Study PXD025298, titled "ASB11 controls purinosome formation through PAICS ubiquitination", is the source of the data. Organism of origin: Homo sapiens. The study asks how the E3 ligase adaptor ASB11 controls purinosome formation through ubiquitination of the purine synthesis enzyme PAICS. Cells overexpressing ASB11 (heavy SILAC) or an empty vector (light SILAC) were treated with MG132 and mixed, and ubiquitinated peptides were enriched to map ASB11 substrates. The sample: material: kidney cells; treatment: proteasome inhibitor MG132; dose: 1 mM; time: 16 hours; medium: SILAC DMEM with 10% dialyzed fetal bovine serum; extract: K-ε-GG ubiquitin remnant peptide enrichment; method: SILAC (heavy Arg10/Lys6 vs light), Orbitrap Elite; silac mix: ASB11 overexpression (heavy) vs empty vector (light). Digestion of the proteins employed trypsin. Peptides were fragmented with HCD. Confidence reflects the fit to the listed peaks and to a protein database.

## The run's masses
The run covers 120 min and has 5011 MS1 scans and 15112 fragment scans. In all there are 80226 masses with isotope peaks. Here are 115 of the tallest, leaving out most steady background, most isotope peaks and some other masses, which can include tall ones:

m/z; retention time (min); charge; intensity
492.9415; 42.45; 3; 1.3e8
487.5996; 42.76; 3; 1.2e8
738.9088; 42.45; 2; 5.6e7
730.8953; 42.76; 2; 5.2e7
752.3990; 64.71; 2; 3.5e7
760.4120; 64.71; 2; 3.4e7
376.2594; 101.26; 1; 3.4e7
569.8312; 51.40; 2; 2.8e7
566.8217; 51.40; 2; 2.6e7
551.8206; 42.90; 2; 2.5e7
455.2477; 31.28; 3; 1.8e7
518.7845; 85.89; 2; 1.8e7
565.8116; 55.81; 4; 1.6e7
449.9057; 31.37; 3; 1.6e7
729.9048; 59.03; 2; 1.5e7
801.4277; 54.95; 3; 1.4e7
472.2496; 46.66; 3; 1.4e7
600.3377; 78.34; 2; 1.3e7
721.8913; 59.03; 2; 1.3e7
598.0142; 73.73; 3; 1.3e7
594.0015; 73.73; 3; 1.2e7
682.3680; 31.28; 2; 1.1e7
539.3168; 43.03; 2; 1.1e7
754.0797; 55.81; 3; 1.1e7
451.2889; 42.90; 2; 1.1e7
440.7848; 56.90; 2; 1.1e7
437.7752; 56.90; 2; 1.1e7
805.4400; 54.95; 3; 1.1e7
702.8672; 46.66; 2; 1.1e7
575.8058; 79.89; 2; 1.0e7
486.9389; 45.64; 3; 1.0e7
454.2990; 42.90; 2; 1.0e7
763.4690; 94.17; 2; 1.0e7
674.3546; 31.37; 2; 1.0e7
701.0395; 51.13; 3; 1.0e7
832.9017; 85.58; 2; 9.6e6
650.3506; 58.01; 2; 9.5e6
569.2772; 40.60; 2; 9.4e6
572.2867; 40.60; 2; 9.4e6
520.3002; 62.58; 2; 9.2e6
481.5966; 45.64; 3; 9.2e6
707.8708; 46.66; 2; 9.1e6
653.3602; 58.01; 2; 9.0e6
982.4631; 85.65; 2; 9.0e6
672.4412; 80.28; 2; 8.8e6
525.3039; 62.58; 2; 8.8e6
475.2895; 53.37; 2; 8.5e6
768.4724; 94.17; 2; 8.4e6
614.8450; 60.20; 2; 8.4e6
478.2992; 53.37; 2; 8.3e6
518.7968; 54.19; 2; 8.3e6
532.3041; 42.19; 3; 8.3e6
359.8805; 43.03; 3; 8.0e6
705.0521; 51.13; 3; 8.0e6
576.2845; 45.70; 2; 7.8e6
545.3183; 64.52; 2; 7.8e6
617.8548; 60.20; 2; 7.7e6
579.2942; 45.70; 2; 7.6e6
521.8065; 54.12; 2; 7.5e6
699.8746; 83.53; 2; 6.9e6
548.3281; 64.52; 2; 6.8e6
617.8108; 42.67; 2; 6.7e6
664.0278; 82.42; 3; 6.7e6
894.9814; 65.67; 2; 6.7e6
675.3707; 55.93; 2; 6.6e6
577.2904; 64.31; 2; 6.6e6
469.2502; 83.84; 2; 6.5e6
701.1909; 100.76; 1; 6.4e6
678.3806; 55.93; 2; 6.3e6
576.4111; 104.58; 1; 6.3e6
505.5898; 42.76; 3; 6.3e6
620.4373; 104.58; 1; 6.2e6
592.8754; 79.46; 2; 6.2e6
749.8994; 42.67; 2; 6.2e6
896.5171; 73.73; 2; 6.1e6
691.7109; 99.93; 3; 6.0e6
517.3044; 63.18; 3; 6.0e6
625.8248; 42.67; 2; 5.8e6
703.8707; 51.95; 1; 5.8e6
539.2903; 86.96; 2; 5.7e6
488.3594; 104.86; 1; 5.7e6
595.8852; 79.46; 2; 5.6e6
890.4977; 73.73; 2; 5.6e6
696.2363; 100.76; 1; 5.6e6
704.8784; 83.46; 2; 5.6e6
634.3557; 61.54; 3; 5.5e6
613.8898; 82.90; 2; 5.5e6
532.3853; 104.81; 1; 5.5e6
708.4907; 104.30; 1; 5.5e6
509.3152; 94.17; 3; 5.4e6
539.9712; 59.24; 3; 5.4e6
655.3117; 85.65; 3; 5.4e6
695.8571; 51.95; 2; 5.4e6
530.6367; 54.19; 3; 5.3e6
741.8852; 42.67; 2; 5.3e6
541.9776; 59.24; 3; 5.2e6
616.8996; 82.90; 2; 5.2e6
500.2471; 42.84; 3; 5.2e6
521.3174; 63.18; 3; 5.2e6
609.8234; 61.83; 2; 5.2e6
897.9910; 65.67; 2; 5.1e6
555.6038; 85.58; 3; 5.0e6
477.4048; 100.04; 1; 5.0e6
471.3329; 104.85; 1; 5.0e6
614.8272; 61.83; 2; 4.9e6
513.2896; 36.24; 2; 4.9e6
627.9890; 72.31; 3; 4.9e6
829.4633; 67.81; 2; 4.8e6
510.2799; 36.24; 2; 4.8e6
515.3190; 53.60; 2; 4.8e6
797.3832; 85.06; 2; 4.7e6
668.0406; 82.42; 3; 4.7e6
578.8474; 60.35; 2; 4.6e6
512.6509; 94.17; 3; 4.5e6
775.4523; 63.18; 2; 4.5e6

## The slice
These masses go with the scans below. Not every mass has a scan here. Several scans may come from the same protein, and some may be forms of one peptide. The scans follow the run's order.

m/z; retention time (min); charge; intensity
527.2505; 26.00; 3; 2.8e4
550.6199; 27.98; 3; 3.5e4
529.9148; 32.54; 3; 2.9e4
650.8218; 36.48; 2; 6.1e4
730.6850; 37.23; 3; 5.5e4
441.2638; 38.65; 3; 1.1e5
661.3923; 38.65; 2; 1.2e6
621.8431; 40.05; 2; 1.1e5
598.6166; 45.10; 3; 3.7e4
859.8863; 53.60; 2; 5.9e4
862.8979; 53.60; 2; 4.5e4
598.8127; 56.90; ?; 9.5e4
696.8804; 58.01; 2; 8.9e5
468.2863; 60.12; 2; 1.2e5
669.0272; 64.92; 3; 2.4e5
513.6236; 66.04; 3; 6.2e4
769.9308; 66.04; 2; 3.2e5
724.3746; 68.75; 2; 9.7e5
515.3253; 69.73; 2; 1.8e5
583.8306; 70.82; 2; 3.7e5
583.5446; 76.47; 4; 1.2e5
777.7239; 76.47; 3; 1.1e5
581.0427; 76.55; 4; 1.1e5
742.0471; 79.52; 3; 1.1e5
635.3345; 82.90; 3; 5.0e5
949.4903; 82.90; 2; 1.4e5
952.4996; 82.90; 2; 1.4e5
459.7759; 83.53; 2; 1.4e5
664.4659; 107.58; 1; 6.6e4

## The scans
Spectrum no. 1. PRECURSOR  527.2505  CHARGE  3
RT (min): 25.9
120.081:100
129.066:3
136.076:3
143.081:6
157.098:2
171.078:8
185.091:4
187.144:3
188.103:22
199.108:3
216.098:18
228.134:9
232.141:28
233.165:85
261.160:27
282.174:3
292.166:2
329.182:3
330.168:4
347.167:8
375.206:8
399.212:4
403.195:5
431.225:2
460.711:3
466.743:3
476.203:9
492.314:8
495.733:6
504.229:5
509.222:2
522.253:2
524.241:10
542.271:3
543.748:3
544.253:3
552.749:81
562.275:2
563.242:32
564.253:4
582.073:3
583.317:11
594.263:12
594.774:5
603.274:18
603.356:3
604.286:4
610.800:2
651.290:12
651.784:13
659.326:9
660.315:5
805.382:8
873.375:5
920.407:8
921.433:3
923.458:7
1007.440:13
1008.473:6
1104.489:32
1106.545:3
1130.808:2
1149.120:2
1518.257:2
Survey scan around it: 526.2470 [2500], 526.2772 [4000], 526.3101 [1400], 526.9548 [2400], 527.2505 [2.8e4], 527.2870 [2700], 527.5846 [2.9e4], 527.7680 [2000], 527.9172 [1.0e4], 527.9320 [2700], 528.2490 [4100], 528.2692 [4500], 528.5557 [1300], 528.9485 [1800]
Possible peptides:
* FLNTPSDK(+114.04)SEDGR [confident, 99%]
Source protein: Transmembrane protein 70, mitochondrial (TMEM70, Q9BUB7)
Explained peaks: F immonium at 120.081, int. PS-CO at 157.098, int. PS at 185.091, int. NT-CO at 188.103, int. TP at 199.108, int. NT at 216.098, int. LN at 228.134, y2 at 232.141, a2 at 233.165, b2 at 261.160, int. LNT at 329.182, y3 at 347.167, b3 at 375.206, y6++ at 403.195, y7++ at 460.711, y4 at 476.203, y8++ at 504.229, b9-NH3++ at 544.253, y5 at 563.242, y5 isotope at 564.253, y10-H2O++ at 594.263, y10-H2O++ isotope at 594.774, y10++ at 603.274, y11-H2O++ at 651.290, y11-NH3++ at 651.784, y6 at 805.382, y7 at 920.407, y8 at 1007.440

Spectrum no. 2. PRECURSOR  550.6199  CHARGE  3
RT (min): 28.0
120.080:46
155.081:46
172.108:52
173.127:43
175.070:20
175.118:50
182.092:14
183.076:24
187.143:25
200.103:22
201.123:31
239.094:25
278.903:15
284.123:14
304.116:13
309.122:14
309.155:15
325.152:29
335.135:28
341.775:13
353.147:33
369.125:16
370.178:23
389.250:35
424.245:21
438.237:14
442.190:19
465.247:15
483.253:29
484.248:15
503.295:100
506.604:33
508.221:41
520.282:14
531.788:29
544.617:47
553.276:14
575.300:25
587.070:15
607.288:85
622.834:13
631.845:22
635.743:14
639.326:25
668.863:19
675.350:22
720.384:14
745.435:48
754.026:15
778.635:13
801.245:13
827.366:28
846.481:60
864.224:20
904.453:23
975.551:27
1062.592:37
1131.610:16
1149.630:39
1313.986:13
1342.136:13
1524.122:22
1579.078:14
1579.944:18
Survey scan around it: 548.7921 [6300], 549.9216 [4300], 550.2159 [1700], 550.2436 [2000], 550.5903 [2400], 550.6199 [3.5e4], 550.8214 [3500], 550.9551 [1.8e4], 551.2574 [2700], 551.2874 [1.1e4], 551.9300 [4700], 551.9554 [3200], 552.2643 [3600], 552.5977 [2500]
Possible peptides:
* QATSISSETK(+114.04)NTLR [confident, 99%]
Source protein: DNA mismatch repair protein Msh6 (MSH6, P52701)
Explained peaks: a2 at 172.108, int. SI-CO at 173.127, int. SS at 175.070, y1 at 175.118, b2-H2O at 182.092, b2-NH3 at 183.076, b2 at 200.103, int. SI at 201.123, b3-NH3 at 284.123, int. SSE at 304.116, b4-H2O at 370.178, y3 at 389.250, b5-H2O at 483.253, b5-NH3 at 484.248, y4 at 503.295, y8++ at 531.788, p-H2O+++ at 544.617, y9++ at 575.300, y10-H2O++ at 622.834, y10++ at 631.845, b7 at 675.350, y5 at 745.435, y6 at 846.481, y7 at 975.551, y8 at 1062.592, y9-H2O at 1131.610, y9 at 1149.630

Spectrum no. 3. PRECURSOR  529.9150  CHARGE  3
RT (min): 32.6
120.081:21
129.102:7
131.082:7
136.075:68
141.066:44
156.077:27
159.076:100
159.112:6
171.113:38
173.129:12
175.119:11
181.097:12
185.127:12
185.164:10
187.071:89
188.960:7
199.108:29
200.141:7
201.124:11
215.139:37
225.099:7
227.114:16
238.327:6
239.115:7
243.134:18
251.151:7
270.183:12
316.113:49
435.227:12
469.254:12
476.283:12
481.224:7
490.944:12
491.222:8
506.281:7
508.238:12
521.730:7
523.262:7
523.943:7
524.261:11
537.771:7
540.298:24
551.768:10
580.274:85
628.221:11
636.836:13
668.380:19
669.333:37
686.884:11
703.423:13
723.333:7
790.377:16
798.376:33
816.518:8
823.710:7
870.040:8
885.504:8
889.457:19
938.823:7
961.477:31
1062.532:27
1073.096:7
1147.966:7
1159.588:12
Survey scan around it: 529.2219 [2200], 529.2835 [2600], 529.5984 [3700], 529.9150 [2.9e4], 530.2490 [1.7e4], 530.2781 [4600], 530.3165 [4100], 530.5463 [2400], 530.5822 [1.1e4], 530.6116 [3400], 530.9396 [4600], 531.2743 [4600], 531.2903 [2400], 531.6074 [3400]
Possible peptides:
* GEELPTYEEAK(+114.04)AH [confident, 99%]
Source protein: Angiomotin-like protein 2 (AMOTL2, Q9Y2J4)
Explained peaks: Y immonium at 136.075, y1 at 156.077, a2 at 159.076, int. PT-CO at 171.113, int. PT-H2O at 181.097, b2 at 187.071, int. PT at 199.108, int. EL-CO at 215.139, y2 at 227.114, int. EL at 243.134, b3 at 316.113, y3 at 469.254, y7++ at 481.224, int. PTYE at 491.222, b5-H2O at 508.238, y4-NH3 at 523.262, y4 at 540.298, y9++ at 580.274, y5 at 669.333, y6 at 798.376

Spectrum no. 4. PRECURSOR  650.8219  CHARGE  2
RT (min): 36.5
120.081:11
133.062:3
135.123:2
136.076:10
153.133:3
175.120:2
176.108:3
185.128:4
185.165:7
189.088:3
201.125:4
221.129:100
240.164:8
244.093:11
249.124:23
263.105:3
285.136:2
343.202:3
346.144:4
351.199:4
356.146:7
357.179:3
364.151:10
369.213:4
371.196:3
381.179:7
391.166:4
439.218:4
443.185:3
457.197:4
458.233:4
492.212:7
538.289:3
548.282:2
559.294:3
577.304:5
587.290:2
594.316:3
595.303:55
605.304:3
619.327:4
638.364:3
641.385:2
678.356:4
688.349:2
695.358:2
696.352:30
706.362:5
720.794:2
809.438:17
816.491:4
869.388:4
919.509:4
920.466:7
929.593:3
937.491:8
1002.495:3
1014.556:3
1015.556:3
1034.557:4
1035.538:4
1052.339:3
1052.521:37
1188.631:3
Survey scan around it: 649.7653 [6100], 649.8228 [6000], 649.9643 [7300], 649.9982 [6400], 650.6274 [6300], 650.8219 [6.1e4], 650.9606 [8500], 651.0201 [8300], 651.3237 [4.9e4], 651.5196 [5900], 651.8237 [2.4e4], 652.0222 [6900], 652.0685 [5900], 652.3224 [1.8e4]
Possible peptides:
* TFDQLTPEESK(+6.02) [confident, 99%]
Source protein: Calumenin (CALU, O43852)
Explained peaks: F immonium at 120.081, y1-H2O at 135.123, y1 at 153.133, a2 at 221.129, y2 at 240.164, int. DQ at 244.093, b2 at 249.124, int. FD at 263.105, int. QLT at 343.202, b3-H2O at 346.144, y3-H2O at 351.199, int. PEE at 356.146, int. DQL at 357.179, b3 at 364.151, y3 at 369.213, int. FDQ at 391.166, int. PEES at 443.185, int. TPEE at 457.197, b4 at 492.212, b5-H2O at 587.290, y5 at 595.303, y6 at 696.352, y7 at 809.438, y8-NH3 at 920.466, y8 at 937.491, y9 at 1052.521

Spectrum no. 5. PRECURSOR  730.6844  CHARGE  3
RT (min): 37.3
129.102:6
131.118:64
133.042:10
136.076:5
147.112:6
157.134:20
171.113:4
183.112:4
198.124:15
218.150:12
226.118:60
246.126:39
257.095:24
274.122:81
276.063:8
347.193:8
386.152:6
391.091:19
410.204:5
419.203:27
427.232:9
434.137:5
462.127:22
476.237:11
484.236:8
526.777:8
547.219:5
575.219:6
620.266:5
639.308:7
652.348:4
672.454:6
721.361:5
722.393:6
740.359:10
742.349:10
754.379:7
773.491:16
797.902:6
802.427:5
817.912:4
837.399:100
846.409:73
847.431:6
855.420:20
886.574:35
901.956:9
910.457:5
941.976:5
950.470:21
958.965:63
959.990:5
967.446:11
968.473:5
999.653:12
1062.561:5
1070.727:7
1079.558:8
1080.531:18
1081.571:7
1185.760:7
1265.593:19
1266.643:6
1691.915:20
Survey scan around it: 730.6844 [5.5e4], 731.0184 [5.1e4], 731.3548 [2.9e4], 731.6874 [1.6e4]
Possible peptides:
* LC(+57.02)PQPSK(+114.04)GEELPTYEEAK [confident, 99%]
Source protein: Angiomotin-like protein 2 (AMOTL2, Q9Y2J4)
Explained peaks: y1-H2O at 129.102, C(cam) immonium at 133.042, Y immonium at 136.076, y1 at 147.112, int. PQ-CO at 198.124, y2 at 218.150, int. PQ at 226.118, a2 at 246.126, b2 at 274.122, y3 at 347.193, int. C(+57.02)PQ at 386.152, y7-H2O++ at 410.204, y7++ at 419.203, int. PSK(+114.04) at 427.232, y4 at 476.237, int. PTYEE at 620.266, int. PQPSK(+114.04) at 652.348, y7 at 837.399, y14++ at 846.409, y16++ at 958.965, y11 at 1265.593

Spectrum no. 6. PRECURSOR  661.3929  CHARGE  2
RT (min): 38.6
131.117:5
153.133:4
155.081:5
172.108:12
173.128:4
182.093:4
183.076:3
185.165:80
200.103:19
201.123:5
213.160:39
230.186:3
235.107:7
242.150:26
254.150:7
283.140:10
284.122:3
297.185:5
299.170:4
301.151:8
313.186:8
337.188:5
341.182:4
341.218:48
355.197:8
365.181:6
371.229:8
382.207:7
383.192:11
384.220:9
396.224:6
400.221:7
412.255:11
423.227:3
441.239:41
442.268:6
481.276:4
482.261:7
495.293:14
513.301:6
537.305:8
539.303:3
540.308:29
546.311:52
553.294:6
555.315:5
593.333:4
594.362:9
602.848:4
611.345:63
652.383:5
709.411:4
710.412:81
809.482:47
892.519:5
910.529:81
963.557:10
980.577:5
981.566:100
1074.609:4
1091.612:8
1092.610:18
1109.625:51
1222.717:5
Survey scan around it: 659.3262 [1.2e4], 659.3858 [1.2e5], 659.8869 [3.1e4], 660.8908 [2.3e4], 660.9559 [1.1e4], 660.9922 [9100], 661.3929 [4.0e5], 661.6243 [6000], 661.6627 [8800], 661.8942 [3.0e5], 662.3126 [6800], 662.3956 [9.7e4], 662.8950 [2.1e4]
Possible peptides:
* VLQATVVAVGSGSK(+6.02) [confident, 99%]
Source protein: 10 kDa heat shock protein, mitochondrial (HSPE1, P61604)
Explained peaks: y1 at 153.133, int. QA-CO at 172.108, int. TV-CO at 173.128, a2 at 185.165, int. QA at 200.103, int. TV at 201.123, b2 at 213.160, int. LQ at 242.150, int. QAT-H2O at 283.140, y3 at 297.185, int. QAT at 301.151, int. LQA at 313.186, b3 at 341.218, int. ATVV at 371.229, y4 at 384.220, int. QATV at 400.221, b4 at 412.255, y5-H2O at 423.227, y5 at 441.239, b5-H2O at 495.293, b5 at 513.301, y6 at 540.308, y12-H2O++ at 546.311, y12++ at 555.315, y7-H2O at 593.333, b6-H2O at 594.362, y13-H2O++ at 602.848, y7 at 611.345, p-H2O++ at 652.383, y8 at 710.412, y9 at 809.482, y10-H2O at 892.519, y10 at 910.529, y11-H2O at 963.557, y11 at 981.566, y12-H2O at 1091.612, y12 at 1109.625, y13 at 1222.717

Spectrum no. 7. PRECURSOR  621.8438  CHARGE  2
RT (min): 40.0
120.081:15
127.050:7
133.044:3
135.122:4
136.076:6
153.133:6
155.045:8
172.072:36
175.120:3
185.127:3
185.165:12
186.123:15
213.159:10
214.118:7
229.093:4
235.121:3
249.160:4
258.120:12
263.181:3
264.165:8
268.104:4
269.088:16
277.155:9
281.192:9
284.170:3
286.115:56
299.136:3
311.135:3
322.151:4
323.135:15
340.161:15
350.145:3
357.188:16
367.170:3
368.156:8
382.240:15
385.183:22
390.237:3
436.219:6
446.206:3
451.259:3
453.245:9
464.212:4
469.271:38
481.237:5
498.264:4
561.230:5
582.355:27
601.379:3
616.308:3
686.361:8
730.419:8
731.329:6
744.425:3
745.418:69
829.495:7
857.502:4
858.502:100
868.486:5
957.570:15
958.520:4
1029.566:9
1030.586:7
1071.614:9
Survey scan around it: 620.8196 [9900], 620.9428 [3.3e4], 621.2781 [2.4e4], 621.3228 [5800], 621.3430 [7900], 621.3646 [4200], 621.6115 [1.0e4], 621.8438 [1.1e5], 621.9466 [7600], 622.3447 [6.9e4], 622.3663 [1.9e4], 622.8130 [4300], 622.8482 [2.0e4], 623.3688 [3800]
Possible peptides:
* GNNVLYISTQK(+6.02) [confident, 99%]
Source protein: U6 snRNA-associated Sm-like protein LSm6 (LSM6, P62312)
Explained peaks: y1-H2O at 135.122, Y immonium at 136.076, y1 at 153.133, b2-NH3 at 155.045, b2 at 172.072, int. VL-CO at 185.165, int. NV-CO at 186.123, int. VL at 213.159, int. NV at 214.118, int. NN at 229.093, int. LY-CO at 249.160, a3 at 258.120, y2-H2O at 263.181, y2-NH3 at 264.165, b3-H2O at 268.104, b3-NH3 at 269.088, int. LY at 277.155, y2 at 281.192, b3 at 286.115, a4 at 357.188, b4-H2O at 367.170, b4-NH3 at 368.156, y3 at 382.240, b4 at 385.183, int. LYI at 390.237, y4-H2O at 451.259, y4 at 469.271, b5-NH3 at 481.237, b5 at 498.264, y5 at 582.355, y6 at 745.418, y7 at 858.502, y8 at 957.570, y9 at 1071.614

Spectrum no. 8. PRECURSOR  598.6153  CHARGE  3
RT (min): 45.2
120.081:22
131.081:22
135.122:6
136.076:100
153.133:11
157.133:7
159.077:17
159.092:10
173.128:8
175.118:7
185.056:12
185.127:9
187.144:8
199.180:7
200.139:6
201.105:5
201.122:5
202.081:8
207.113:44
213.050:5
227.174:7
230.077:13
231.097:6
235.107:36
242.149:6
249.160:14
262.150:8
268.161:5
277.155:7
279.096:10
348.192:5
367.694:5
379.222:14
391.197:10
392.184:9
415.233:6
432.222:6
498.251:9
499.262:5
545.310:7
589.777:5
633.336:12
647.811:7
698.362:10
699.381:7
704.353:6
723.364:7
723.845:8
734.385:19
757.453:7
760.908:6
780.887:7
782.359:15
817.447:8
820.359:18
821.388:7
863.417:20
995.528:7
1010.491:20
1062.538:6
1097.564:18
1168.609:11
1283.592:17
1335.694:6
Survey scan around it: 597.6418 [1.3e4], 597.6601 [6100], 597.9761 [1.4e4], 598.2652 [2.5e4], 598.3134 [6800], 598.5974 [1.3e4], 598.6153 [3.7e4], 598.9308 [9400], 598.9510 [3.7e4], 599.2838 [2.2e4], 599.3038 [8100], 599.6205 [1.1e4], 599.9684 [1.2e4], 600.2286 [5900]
Possible peptides:
* YALYDASFETK(+114.04)ESR [confident, 99%]
Source protein: Destrin (DSTN, P60981)
Explained peaks: F immonium at 120.081, int. AS-CO at 131.081, Y immonium at 136.076, int. AL-CO at 157.133, int. AS at 159.077, y1 at 175.118, int. AL at 185.127, a2 at 207.113, int. ET at 231.097, b2 at 235.107, int. LY-CO at 249.160, y2 at 262.150, int. LY at 277.155, int. YD at 279.096, b3 at 348.192, y5++ at 367.694, y3 at 391.197, int. LYD at 392.184, y6++ at 432.222, y4 at 633.336, y11++ at 723.845, y5 at 734.385, y6 at 863.417, y7 at 1010.491, y10 at 1283.592

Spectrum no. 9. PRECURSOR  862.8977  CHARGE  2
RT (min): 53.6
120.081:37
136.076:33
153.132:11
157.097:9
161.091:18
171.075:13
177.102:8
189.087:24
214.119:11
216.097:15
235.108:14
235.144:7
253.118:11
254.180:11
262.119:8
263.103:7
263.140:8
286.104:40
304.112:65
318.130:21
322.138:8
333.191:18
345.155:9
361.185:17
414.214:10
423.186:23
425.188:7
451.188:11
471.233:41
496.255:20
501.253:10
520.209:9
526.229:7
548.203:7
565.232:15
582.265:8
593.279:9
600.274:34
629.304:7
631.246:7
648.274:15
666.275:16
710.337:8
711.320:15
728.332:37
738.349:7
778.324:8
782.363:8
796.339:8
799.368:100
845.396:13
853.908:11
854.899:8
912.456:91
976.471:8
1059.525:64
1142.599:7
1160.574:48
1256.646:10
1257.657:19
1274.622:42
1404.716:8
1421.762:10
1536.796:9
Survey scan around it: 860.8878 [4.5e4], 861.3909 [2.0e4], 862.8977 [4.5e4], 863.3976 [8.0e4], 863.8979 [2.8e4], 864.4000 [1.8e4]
Possible peptides:
* TSDFNTFLAQEGC(+57.02)TK(+6.02) [confident, 99%]
Source protein: Cysteine and histidine-rich domain-containing protein 1 (CHORDC1, Q9UHD1)
Explained peaks: F immonium at 120.081, y1 at 153.132, a2 at 161.091, b2-H2O at 171.075, b2 at 189.087, int. NT at 216.097, int. DF-CO at 235.108, y2 at 254.180, int. FN at 262.119, int. DF at 263.103, b3-H2O at 286.104, b3 at 304.112, y3 at 414.214, a4 at 423.186, b4 at 451.188, y4 at 471.233, b5-NH3 at 548.203, b5 at 565.232, y5-H2O at 582.265, y5 at 600.274, y11-NH3++ at 629.304, b6-H2O at 648.274, b6 at 666.275, y6-H2O at 710.337, y6 at 728.332, y7-NH3 at 782.363, y7 at 799.368, p-H2O++ at 853.908, y8 at 912.456, y9 at 1059.525, y10 at 1160.574, y11 at 1274.622

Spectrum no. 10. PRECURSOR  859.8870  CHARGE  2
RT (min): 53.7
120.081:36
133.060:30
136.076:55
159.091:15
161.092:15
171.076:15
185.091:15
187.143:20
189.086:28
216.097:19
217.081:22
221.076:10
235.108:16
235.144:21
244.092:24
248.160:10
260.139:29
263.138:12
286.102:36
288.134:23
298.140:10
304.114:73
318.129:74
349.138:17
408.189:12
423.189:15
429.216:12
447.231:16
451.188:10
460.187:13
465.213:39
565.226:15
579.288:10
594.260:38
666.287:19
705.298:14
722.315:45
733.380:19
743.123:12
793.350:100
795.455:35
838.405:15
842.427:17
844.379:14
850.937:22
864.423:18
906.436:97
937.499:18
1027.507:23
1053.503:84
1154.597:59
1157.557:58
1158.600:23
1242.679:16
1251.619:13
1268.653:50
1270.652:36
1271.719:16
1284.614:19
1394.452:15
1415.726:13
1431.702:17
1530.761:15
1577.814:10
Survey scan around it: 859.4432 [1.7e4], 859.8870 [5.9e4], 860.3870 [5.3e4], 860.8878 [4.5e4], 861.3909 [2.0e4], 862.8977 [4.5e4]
Compared with scan 9, the neutral mass is about 6.02 Da lighter. Shared peaks include scan 9's b2, b3, b4 and b5. Moved by the same mass: that scan's y2 to 248.160, y3 to 408.189, y4 to 465.213, y5 to 594.260, y6 to 722.315.
Possible peptides:
* TSDFNTFLAQEGC(+57.02)TK [confident, 99%]
Source protein: Cysteine and histidine-rich domain-containing protein 1 (CHORDC1, Q9UHD1)
Explained peaks: F immonium at 120.081, a2 at 161.092, b2-H2O at 171.076, b2 at 189.086, y2 at 248.160, b3-H2O at 286.102, b3 at 304.114, y3 at 408.189, a4 at 423.189, b4 at 451.188, y4 at 465.213, b5 at 565.226, y5 at 594.260, y6 at 722.315, y7 at 793.350, y8 at 906.436, y9 at 1053.503

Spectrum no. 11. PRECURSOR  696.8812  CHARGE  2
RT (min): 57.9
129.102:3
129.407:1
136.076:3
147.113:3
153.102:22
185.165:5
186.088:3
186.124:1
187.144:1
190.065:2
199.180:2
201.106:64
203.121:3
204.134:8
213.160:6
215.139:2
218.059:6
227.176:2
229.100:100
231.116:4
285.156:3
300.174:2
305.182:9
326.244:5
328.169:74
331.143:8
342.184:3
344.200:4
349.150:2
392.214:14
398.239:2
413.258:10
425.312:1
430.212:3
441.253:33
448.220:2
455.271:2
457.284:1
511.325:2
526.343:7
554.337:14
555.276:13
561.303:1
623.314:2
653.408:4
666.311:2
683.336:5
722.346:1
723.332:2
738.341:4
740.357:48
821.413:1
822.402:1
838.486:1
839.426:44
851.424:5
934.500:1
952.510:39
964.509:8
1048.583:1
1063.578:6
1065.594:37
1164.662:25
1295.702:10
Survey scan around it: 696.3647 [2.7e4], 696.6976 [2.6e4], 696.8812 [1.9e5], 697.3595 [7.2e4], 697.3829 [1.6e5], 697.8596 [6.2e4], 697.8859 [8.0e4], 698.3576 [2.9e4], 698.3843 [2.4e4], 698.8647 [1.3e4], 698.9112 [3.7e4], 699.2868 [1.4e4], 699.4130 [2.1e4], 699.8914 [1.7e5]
Possible peptides:
* PMVLLVGQYSTGK [confident, 99%]
Source protein: EH domain-containing protein 3 (EHD3, Q9NZN3) (or a close relative)
Explained peaks: y1-H2O at 129.102, Y immonium at 136.076, y1 at 147.113, int. VL-CO at 185.165, int. GQ at 186.088, y2-H2O at 186.124, int. LL-CO at 199.180, a2 at 201.106, int. MV-CO at 203.121, y2 at 204.134, int. VL at 213.160, int. LL at 227.176, b2 at 229.100, int. MV at 231.116, int. VGQ at 285.156, a3 at 300.174, y3 at 305.182, int. VLL at 326.244, b3 at 328.169, int. MVL at 344.200, int. GQY at 349.150, y4 at 392.214, int. LVGQ at 398.239, a4 at 413.258, int. VLLV at 425.312, b4 at 441.253, int. VGQY at 448.220, int. MVLL at 457.284, a5 at 526.343, b5 at 554.337, y5 at 555.276, b6 at 653.408, y6-NH3 at 666.311, y6 at 683.336, y7-H2O at 722.346, y7-NH3 at 723.332, y7 at 740.357, y8-H2O at 821.413, y8-NH3 at 822.402, b8 at 838.486, y8 at 839.426, y9-H2O at 934.500, y9 at 952.510, y10 at 1065.594, y11 at 1164.662, y12 at 1295.702

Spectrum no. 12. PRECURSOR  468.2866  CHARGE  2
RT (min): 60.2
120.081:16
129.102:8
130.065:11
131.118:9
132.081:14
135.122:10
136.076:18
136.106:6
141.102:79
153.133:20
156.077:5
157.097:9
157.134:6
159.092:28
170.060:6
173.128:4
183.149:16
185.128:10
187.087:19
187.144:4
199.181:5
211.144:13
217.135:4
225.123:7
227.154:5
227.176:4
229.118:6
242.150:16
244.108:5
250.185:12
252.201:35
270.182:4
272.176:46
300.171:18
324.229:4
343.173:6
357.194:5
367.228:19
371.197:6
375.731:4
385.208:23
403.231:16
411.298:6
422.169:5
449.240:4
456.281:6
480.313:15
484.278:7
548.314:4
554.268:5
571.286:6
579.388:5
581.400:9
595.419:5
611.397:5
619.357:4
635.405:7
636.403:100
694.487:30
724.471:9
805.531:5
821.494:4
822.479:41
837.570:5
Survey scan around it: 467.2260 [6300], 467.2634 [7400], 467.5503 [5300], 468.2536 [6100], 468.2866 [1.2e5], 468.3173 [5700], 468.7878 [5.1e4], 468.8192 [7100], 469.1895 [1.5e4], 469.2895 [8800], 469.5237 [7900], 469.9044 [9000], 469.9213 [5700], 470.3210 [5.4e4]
Possible peptides:
* LWGVIDVK(+6.02) [confident, 99%]
Source protein: Cysteine and histidine-rich domain-containing protein 1 (CHORDC1, Q9UHD1)
Explained peaks: int. GV-CO at 129.102, y1-H2O at 135.122, y1-NH3 at 136.106, y1 at 153.133, int. GV at 157.097, W immonium at 159.092, int. ID at 229.118, int. WG at 244.108, y2 at 252.201, int. GVI at 270.182, a2 at 272.176, b2 at 300.171, int. WGV at 343.173, b3 at 357.194, y3 at 367.228, int. GVID at 385.208, y7-NH3++ at 403.231, y4 at 480.313, y5 at 579.388, y6 at 636.403, y7 at 822.479

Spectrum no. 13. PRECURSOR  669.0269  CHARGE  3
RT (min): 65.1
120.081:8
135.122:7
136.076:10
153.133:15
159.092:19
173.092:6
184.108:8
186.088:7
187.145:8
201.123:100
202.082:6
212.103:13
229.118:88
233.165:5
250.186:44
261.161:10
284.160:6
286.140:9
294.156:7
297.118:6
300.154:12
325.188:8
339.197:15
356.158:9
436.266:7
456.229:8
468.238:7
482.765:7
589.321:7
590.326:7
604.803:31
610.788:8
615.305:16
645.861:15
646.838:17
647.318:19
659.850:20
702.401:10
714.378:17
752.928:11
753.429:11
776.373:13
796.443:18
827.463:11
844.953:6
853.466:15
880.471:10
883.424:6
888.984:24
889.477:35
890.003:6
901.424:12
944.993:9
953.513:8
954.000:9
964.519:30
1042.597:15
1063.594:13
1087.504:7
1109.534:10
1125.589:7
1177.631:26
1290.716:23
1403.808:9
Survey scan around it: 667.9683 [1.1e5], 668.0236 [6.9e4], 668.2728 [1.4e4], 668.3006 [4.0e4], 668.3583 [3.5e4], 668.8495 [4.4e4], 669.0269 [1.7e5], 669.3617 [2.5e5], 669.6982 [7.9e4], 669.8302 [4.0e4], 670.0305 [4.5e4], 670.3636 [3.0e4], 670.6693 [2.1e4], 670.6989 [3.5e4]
Possible peptides:
* VEANSTLLNVHIVFEGEK(+6.02) [confident, 99%]
Source protein: Cysteine and histidine-rich domain-containing protein 1 (CHORDC1, Q9UHD1)
Explained peaks: F immonium at 120.081, y1-H2O at 135.122, y1 at 153.133, int. AN at 186.088, a2 at 201.123, int. NS at 202.082, b2 at 229.118, b3 at 300.154, y3 at 339.197, y4 at 468.238, y8++ at 482.765, y10++ at 589.321, y5 at 615.305, y11++ at 645.861, y12++ at 702.401, y6 at 714.378, y13++ at 752.928, y13++ isotope at 753.429, y14++ at 796.443, y7 at 827.463, y15-NH3++ at 844.953, y15++ at 853.466, y16-NH3++ at 880.471, y16++ at 888.984, y16++ isotope at 889.477, y17-NH3++ at 944.993, y17++ at 953.513, y17++ isotope at 954.000, y8 at 964.519, y9 at 1063.594, y10 at 1177.631, y11 at 1290.716, y12 at 1403.808

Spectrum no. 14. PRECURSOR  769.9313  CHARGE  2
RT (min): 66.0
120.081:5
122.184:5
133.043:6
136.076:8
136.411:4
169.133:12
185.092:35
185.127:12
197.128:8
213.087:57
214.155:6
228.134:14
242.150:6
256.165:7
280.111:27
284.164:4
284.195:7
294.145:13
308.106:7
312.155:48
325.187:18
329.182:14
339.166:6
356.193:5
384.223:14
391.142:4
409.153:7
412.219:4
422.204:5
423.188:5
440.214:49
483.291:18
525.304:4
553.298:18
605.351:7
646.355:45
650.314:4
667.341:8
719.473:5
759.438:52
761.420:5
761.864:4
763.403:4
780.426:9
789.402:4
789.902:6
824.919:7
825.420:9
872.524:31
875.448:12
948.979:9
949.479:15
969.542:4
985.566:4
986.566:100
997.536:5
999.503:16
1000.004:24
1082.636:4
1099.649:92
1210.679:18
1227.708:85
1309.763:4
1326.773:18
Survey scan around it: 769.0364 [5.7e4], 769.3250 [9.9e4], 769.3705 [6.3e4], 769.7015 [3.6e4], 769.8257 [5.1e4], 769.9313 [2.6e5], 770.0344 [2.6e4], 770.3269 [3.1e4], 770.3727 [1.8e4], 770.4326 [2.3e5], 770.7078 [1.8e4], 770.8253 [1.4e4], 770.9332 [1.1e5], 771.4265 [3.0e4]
Possible peptides:
* DPVQLNLLYVQAR(+10.01) [confident, 99%]
Source protein: Talin-1 (TLN1, Q9Y490) (or a close relative)
Explained peaks: Y immonium at 136.076, int. PV-CO at 169.133, a2 at 185.092, y1 at 185.127, int. PV at 197.128, b2 at 213.087, int. QL-CO at 214.155, int. VQ at 228.134, int. QL at 242.150, y2 at 256.165, b3-H2O at 294.145, b3 at 312.155, int. PVQ at 325.187, int. QLN at 356.193, y3 at 384.223, a4 at 412.219, b4-H2O at 422.204, b4-NH3 at 423.188, b4 at 440.214, y4 at 483.291, a5 at 525.304, b5 at 553.298, y5 at 646.355, b6-NH3 at 650.314, b6 at 667.341, y6 at 759.438, p-NH3++ at 761.420, b7-NH3 at 763.403, b7 at 780.426, y7 at 872.524, y8-NH3 at 969.542, y8 at 986.566, y9 at 1099.649, y10-NH3 at 1210.679, y10 at 1227.708, y11 at 1326.773

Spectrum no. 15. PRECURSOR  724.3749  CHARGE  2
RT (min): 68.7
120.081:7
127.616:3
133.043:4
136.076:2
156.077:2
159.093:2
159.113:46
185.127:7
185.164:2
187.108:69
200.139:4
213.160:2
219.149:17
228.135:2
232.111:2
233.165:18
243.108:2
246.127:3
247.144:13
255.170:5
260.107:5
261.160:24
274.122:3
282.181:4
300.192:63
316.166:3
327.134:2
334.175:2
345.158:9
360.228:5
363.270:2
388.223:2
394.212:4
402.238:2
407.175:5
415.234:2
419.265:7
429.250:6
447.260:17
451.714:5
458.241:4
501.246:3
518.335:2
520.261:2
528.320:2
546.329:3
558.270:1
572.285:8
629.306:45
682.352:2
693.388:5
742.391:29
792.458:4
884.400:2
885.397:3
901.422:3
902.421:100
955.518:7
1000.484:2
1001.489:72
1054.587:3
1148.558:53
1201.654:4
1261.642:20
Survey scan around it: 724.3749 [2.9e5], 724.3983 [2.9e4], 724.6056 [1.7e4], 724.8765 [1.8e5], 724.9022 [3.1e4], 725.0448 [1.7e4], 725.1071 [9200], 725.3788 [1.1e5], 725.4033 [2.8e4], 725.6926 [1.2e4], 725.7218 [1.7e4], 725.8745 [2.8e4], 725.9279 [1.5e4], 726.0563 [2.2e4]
Possible peptides:
* SVLFVC(+57.02)LGNIC(+57.02)R(+10.01) [confident, 99%]
Source protein: Low molecular weight phosphotyrosine protein phosphatase (ACP1, P24666)
Explained peaks: F immonium at 120.081, C(cam) immonium at 133.043, a2 at 159.113, y1 at 185.127, int. VL-CO at 185.164, b2 at 187.108, int. NI-CO at 200.139, int. VL at 213.160, int. FV-CO at 219.149, int. NI at 228.135, int. VC(+57.02)-CO at 232.111, int. LF-CO at 233.165, int. C(+57.02)L-CO at 246.127, int. FV at 247.144, int. VC(+57.02) at 260.107, int. LF at 261.160, int. C(+57.02)L at 274.122, b3-H2O at 282.181, b3 at 300.192, y2 at 345.158, int. VLF at 360.228, int. FVC(+57.02) at 407.175, a4 at 419.265, b4-H2O at 429.250, b4 at 447.260, y7++ at 451.714, y3 at 458.241, y8++ at 501.246, a5 at 518.335, int. LFVC(+57.02) at 520.261, b5-H2O at 528.320, b5 at 546.329, y4 at 572.285, y5 at 629.306, y6 at 742.391, y7-NH3 at 885.397, y7 at 902.421, y8 at 1001.489, y9 at 1148.558, y10 at 1261.642

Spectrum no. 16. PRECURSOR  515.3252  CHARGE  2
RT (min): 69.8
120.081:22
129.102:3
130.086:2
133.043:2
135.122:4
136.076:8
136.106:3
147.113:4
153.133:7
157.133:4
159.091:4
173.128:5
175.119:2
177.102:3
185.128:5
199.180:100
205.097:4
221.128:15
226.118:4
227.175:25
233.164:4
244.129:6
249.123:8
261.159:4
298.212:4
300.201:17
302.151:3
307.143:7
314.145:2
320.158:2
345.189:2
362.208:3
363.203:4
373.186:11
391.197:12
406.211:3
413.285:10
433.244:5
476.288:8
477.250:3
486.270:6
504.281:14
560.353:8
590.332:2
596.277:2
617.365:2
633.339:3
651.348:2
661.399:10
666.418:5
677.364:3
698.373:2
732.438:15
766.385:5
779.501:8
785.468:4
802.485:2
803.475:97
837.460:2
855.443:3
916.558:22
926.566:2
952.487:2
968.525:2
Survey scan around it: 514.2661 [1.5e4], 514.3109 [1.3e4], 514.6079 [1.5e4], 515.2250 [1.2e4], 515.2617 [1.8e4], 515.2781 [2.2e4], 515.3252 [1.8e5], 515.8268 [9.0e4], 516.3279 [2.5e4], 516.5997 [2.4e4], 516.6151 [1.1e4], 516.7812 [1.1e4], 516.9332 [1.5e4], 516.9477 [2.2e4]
Possible peptides:
* IIAATFLFK(+6.02) [confident, 99%]
Source protein: Isopentenyl-diphosphate Delta-isomerase 1 (IDI1, Q13907)
Explained peaks: F immonium at 120.081, y1-H2O at 135.122, y1-NH3 at 136.106, y1 at 153.133, int. IA-CO at 157.133, int. IA at 185.128, a2 at 199.180, int. TF-CO at 221.128, int. AAT-H2O at 226.118, b2 at 227.175, int. FL-CO at 233.164, int. AAT at 244.129, int. TF at 249.123, int. FL at 261.159, b3 at 298.212, y2 at 300.201, int. ATF-H2O at 302.151, int. ATF at 320.158, int. TFL at 362.208, int. AATF at 391.197, y3 at 413.285, int. ATFL at 433.244, y4 at 560.353, b6 at 617.365, y5 at 661.399, y6 at 732.438, y7-H2O at 785.468, y7 at 803.475, y8 at 916.558

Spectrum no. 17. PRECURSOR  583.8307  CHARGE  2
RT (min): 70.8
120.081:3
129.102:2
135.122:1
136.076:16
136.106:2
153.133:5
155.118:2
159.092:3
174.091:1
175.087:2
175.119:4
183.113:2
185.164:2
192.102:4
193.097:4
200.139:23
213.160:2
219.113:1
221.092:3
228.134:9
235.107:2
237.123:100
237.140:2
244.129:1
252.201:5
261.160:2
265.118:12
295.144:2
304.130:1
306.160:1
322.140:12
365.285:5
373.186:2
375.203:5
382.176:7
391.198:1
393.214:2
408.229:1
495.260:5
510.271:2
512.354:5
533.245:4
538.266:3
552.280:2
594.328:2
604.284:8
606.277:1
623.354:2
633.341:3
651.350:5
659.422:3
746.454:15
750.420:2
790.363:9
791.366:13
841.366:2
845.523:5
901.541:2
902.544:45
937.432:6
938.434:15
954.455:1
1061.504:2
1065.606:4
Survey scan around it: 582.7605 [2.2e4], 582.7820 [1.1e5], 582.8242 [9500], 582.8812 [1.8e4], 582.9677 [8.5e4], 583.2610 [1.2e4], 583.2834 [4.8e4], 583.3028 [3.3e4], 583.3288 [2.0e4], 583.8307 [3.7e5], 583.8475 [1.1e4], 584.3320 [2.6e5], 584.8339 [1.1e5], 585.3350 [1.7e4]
Possible peptides:
* TYGVSFFLVK(+6.02) [confident, 99%]
Source protein: Talin-1 (TLN1, Q9Y490) (or a close relative)
Explained peaks: F immonium at 120.081, y1-H2O at 135.122, Y immonium at 136.076, y1-NH3 at 136.106, y1 at 153.133, int. LV-CO at 185.164, int. YG-CO at 193.097, int. LV at 213.160, int. YG at 221.092, int. SF at 235.107, a2 at 237.123, int. GVS at 244.129, y2 at 252.201, int. FL at 261.160, b2 at 265.118, int. FF at 295.144, b3-H2O at 304.130, b3 at 322.140, y3 at 365.285, int. SFF at 382.176, int. GVSF at 391.198, int. FFL at 408.229, int. SFFL at 495.260, y4 at 512.354, y5 at 659.422, y6 at 746.454, y7 at 845.523, y8 at 902.544, y9 at 1065.606

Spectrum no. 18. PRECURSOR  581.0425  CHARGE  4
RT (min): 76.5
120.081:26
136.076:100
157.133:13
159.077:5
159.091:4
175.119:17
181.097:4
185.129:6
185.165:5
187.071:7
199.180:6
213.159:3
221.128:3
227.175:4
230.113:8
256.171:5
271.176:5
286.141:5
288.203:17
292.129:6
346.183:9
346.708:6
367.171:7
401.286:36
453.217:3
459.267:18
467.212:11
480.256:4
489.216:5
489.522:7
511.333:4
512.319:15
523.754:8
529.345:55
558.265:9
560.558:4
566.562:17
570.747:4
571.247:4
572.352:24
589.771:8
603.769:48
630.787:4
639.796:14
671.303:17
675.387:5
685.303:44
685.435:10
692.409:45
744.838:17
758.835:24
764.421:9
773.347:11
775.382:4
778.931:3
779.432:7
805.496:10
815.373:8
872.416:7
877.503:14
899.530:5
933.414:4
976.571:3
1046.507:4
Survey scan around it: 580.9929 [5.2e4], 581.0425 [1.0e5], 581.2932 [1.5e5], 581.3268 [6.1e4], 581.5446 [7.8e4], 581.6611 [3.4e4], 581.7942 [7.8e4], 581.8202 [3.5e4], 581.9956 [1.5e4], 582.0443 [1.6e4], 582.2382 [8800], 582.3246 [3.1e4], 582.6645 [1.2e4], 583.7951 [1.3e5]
Possible peptides:
* TQHLSNDHIC(+57.02)YFLYQILR [confident, 99%]
Source protein: Mitogen-activated protein kinase 1 (MAPK1, P28482)
Explained peaks: F immonium at 120.081, Y immonium at 136.076, y1 at 175.119, int. IL-CO at 199.180, int. IL at 227.175, b2 at 230.113, y2-NH3 at 271.176, y2 at 288.203, int. YQ at 292.129, y5++ at 346.708, b3 at 367.171, y3 at 401.286, b8++ at 467.212, b4 at 480.256, y4-H2O at 511.333, y4-NH3 at 512.319, b9++ at 523.754, y4 at 529.345, b10++ at 603.769, y5-NH3 at 675.387, b11++ at 685.303, y5 at 692.409, b12++ at 758.835, y6 at 805.496, b13++ at 815.373, b8 at 933.414, b9 at 1046.507

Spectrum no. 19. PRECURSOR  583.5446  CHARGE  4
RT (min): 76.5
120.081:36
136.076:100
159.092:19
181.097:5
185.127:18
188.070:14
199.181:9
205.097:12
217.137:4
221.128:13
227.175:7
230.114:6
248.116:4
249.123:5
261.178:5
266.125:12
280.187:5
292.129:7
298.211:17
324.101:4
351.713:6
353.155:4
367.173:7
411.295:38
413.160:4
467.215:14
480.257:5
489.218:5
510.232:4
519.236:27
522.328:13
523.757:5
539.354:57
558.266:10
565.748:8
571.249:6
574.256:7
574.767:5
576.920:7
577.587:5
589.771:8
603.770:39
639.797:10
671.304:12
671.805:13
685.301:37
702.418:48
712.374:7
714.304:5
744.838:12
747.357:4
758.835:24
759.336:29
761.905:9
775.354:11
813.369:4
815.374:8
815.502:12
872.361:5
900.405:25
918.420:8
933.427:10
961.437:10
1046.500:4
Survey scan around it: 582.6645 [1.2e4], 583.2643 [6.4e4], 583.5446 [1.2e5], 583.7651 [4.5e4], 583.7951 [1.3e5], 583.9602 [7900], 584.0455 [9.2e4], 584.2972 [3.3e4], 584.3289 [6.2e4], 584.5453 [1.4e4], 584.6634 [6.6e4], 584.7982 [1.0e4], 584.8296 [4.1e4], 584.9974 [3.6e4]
Compared with scan 18, this peptide measures about 10.01 Da heavier. Recurring here: scan 18's b4, b8++, b9, b9++, b10++, b11++, b12++ and b13++. Shifted by that mass: scan 18's y1 to 185.127, y2 to 298.211, y3 to 411.295, y4 to 539.354, y5 to 702.418.
Possible peptides:
* TQHLSNDHIC(+57.02)YFLYQILR(+10.01) [confident, 99%]
Source protein: Mitogen-activated protein kinase 1 (MAPK1, P28482)
Explained peaks: F immonium at 120.081, Y immonium at 136.076, y1 at 185.127, int. IL-CO at 199.181, int. IL at 227.175, b2 at 230.114, int. QH at 266.125, int. YQ at 292.129, y2 at 298.211, int. C(+57.02)Y at 324.101, y5++ at 351.713, b3 at 367.173, y3 at 411.295, b8++ at 467.215, b4 at 480.257, y4-NH3 at 522.328, b9++ at 523.757, y4 at 539.354, b10++ at 603.770, b11++ at 685.301, y5 at 702.418, b12++ at 758.835, b12++ isotope at 759.336, b13++ at 815.374, y6 at 815.502, b9 at 1046.500

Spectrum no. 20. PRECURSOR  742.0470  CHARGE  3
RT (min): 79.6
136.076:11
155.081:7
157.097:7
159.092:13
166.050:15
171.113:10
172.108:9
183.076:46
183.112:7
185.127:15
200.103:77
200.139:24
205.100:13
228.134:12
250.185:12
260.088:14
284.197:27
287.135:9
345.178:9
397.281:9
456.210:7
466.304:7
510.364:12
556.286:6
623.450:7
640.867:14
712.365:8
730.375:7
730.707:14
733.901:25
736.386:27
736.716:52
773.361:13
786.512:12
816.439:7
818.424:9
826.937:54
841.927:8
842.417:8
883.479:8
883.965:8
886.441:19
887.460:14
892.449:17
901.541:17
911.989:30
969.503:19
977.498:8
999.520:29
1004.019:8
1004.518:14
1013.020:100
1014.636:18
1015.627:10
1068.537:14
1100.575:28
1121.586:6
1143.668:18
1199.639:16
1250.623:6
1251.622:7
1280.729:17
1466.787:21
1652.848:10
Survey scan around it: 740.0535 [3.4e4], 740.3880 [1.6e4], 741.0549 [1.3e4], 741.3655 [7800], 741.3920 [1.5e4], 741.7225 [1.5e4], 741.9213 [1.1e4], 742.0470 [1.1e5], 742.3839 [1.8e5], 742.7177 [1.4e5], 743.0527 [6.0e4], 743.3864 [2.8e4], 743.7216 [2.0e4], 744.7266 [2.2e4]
Possible peptides:
* AQSDGIWGEHEIDYILLVR(+10.01) [confident, 99%]
Source protein: Isopentenyl-diphosphate Delta-isomerase 1 (IDI1, Q13907)
Explained peaks: Y immonium at 136.076, W immonium at 159.092, int. GI at 171.113, a2 at 172.108, b2-NH3 at 183.076, y1 at 185.127, b2 at 200.103, int. SDG at 260.088, y2 at 284.197, b3 at 287.135, y3 at 397.281, y4 at 510.364, y5 at 623.450, y10++ at 640.867, y12++ at 733.901, y6 at 786.512, y13-NH3++ at 818.424, y13++ at 826.937, y14++ at 883.479, y7 at 901.541, y15++ at 911.989, y16++ at 969.503, y17-H2O++ at 1004.019, y17-H2O++ isotope at 1004.518, y17++ at 1013.020, y18-NH3++ at 1068.537, y9 at 1143.668, y10 at 1280.729, y12 at 1466.787

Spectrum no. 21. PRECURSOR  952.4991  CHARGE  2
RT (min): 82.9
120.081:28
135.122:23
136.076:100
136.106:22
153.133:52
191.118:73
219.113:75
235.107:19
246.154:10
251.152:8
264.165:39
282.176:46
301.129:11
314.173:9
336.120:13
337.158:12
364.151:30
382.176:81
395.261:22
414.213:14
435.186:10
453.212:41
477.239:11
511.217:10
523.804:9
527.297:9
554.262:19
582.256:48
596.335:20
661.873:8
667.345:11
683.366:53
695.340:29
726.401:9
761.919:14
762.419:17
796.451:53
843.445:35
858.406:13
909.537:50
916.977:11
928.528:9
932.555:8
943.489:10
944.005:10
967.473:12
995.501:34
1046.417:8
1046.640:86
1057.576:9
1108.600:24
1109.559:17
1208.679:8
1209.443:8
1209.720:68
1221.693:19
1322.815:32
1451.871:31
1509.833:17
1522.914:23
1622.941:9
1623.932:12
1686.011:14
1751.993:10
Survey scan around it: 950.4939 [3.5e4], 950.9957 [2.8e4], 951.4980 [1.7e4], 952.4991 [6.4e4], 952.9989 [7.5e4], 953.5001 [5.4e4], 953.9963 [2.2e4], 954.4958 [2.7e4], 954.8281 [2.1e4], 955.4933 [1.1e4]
Possible peptides:
* AFYAELYHIISSNLEK(+6.02) [confident, 99%]
Source protein: Proteasome activator complex subunit 2 (PSME2, Q9UL46)
Explained peaks: F immonium at 120.081, y1-H2O at 135.122, Y immonium at 136.076, y1-NH3 at 136.106, y1 at 153.133, a2 at 191.118, b2 at 219.113, int. YA at 235.107, int. HI at 251.152, y2-H2O at 264.165, y2 at 282.176, int. YH at 301.129, int. AEL at 314.173, int. YAE at 364.151, b3 at 382.176, y3 at 395.261, int. LYH at 414.213, b4 at 453.212, int. YAEL at 477.239, int. FYAE at 511.217, y9++ at 523.804, int. LYHI at 527.297, a5 at 554.262, b5 at 582.256, y5 at 596.335, y11++ at 661.873, a6 at 667.345, y6 at 683.366, b6 at 695.340, y12++ at 726.401, y13++ at 761.919, y13++ isotope at 762.419, y7 at 796.451, y14++ at 843.445, b7 at 858.406, y8 at 909.537, y15++ at 916.977, p-H2O++ at 943.489, p-H2O++ isotope at 944.005

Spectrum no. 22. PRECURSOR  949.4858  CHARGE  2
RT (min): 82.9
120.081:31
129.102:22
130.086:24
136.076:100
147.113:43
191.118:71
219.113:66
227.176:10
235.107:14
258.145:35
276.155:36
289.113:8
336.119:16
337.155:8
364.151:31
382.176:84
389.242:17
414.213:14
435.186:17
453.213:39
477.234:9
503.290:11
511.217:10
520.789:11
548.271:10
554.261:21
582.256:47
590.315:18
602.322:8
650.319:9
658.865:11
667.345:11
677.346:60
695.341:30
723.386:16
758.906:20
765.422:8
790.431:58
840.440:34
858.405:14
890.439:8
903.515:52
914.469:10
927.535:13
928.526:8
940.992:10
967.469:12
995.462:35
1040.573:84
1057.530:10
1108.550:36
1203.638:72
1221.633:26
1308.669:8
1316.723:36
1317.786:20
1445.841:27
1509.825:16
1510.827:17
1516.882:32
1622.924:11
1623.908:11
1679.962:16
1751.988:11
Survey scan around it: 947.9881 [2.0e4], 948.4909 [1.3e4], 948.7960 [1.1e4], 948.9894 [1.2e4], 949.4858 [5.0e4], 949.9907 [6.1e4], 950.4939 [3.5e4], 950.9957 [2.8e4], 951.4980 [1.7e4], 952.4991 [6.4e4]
Compared with scan 21, this peptide measures about 6.03 Da lighter. The peaks in common include that scan's b2, b3, b4, b5, b6 and b7. Moved by the same mass: that scan's y2 to 276.155, y3 to 389.242, y5 to 590.315, y6 to 677.346, y7 to 790.431.
Possible peptides:
* AFYAELYHIISSNLEK [confident, 99%]
Source protein: Proteasome activator complex subunit 2 (PSME2, Q9UL46)
Explained peaks: F immonium at 120.081, y1-H2O at 129.102, y1-NH3 at 130.086, Y immonium at 136.076, y1 at 147.113, a2 at 191.118, b2 at 219.113, int. II at 227.176, int. YA at 235.107, y2-H2O at 258.145, y2 at 276.155, int. SSN at 289.113, int. YAE at 364.151, b3 at 382.176, y3 at 389.242, int. LYH at 414.213, b4 at 453.213, int. YAEL at 477.234, int. FYAE at 511.217, y9++ at 520.789, a5 at 554.261, b5 at 582.256, y5 at 590.315, y10++ at 602.322, y11++ at 658.865, a6 at 667.345, y6 at 677.346, b6 at 695.341, y12++ at 723.386, y13++ at 758.906, y7 at 790.431, y14++ at 840.440, b7 at 858.405, y8 at 903.515, a8 at 967.469, b8 at 995.462, y9 at 1040.573, b9 at 1108.550, y10 at 1203.638, b10 at 1221.633, b11 at 1308.669, y11 at 1316.723

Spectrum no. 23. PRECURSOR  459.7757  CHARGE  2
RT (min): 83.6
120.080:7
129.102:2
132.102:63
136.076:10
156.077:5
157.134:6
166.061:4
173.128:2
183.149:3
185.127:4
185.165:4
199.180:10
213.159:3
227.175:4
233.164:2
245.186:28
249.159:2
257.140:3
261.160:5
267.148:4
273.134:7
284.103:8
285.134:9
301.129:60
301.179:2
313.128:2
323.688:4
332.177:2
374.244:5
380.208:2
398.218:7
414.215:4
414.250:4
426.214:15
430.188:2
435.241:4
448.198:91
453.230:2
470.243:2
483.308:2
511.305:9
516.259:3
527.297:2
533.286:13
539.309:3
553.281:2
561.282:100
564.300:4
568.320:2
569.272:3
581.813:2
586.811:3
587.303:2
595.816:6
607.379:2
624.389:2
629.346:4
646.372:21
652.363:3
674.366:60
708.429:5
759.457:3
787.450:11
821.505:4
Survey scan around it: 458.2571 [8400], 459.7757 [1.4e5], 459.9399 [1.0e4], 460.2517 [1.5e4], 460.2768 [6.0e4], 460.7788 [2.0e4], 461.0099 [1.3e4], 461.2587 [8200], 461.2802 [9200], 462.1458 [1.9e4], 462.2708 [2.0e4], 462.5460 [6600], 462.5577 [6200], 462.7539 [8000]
Possible peptides:
* YHFLILL [confident, 98%]
Source protein: FACT complex subunit SSRP1 (SSRP1, Q08945)
Explained peaks: F immonium at 120.080, y1 at 132.102, Y immonium at 136.076, y2-H2O at 227.175, int. FL-CO at 233.164, y2 at 245.186, int. HF-CO at 257.140, int. FL at 261.160, a2 at 273.134, int. HF at 285.134, b2 at 301.129, int. FLI at 374.244, int. HFL at 398.218, b3-H2O at 430.188, b3 at 448.198, int. HFLI at 511.305, a4 at 533.286, b4 at 561.282, a5 at 646.372, b5 at 674.366, a6 at 759.457, b6 at 787.450

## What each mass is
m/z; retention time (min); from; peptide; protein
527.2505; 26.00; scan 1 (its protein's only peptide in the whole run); FLNTPSDK(+114.04)SEDGR; TMEM70 (rests on one peptide)
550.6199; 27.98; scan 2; QATSISSETK(+114.04)NTLR; MSH6
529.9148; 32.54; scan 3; GEELPTYEEAK(+114.04)AH; AMOTL2
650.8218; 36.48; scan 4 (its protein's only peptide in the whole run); TFDQLTPEESK(+6.02); CALU (rests on one peptide)
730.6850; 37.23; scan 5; LC(+57.02)PQPSK(+114.04)GEELPTYEEAK; AMOTL2
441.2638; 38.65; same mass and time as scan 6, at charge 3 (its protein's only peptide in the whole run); VLQATVVAVGSGSK(+6.02); HSPE1 (rests on one peptide)
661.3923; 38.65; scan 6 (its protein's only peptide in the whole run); VLQATVVAVGSGSK(+6.02); HSPE1 (rests on one peptide)
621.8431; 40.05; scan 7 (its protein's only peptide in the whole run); GNNVLYISTQK(+6.02); LSM6 (rests on one peptide)
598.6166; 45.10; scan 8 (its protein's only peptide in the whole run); YALYDASFETK(+114.04)ESR; DSTN (rests on one peptide)
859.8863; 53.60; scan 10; TSDFNTFLAQEGC(+57.02)TK; CHORDC1
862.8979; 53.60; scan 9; TSDFNTFLAQEGC(+57.02)TK(+6.02); CHORDC1
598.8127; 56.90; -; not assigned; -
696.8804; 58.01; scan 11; PMVLLVGQYSTGK; EHD3 (or a close relative)
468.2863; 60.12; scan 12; LWGVIDVK(+6.02); CHORDC1
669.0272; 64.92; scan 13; VEANSTLLNVHIVFEGEK(+6.02); CHORDC1
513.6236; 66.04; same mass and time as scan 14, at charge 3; DPVQLNLLYVQAR(+10.01); TLN1 (or a close relative)
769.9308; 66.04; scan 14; DPVQLNLLYVQAR(+10.01); TLN1 (or a close relative)
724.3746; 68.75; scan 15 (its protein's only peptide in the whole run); SVLFVC(+57.02)LGNIC(+57.02)R(+10.01); ACP1 (rests on one peptide)
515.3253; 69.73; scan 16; IIAATFLFK(+6.02); IDI1
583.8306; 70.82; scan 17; TYGVSFFLVK(+6.02); TLN1 (or a close relative)
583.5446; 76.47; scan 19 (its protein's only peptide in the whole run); TQHLSNDHIC(+57.02)YFLYQILR(+10.01); MAPK1 (rests on one peptide)
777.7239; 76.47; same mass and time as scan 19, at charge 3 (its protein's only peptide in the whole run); TQHLSNDHIC(+57.02)YFLYQILR(+10.01); MAPK1 (rests on one peptide)
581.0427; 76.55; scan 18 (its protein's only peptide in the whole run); TQHLSNDHIC(+57.02)YFLYQILR; MAPK1 (rests on one peptide)
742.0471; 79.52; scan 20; AQSDGIWGEHEIDYILLVR(+10.01); IDI1
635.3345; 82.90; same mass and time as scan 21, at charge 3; AFYAELYHIISSNLEK(+6.02); PSME2
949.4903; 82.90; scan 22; AFYAELYHIISSNLEK; PSME2
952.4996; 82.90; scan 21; AFYAELYHIISSNLEK(+6.02); PSME2
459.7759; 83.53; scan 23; YHFLILL; SSRP1
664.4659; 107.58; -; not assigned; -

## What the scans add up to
- Scans 3 and 5: 2 peptides of Angiomotin-like protein 2 (AMOTL2, Q9Y2J4). These scans cover residues 94-113 of its 779 residues.
- Scans 9, 10, 12 and 13: 3 peptides of Cysteine and histidine-rich domain-containing protein 1 (CHORDC1, Q9UHD1). These scans cover residues 199-213, 257-274 and 282-289 of its 332 residues.
- Scans 14 and 17: 2 peptides of Talin-1 (TLN1, Q9Y490). These scans cover residues 208-220 and 307-316 of its 2541 residues. Each could also come from a close relative.
- Scans 16 and 20: 2 peptides of Isopentenyl-diphosphate Delta-isomerase 1 (IDI1, Q13907). These scans cover residues 138-156 and 199-207 of its 227 residues.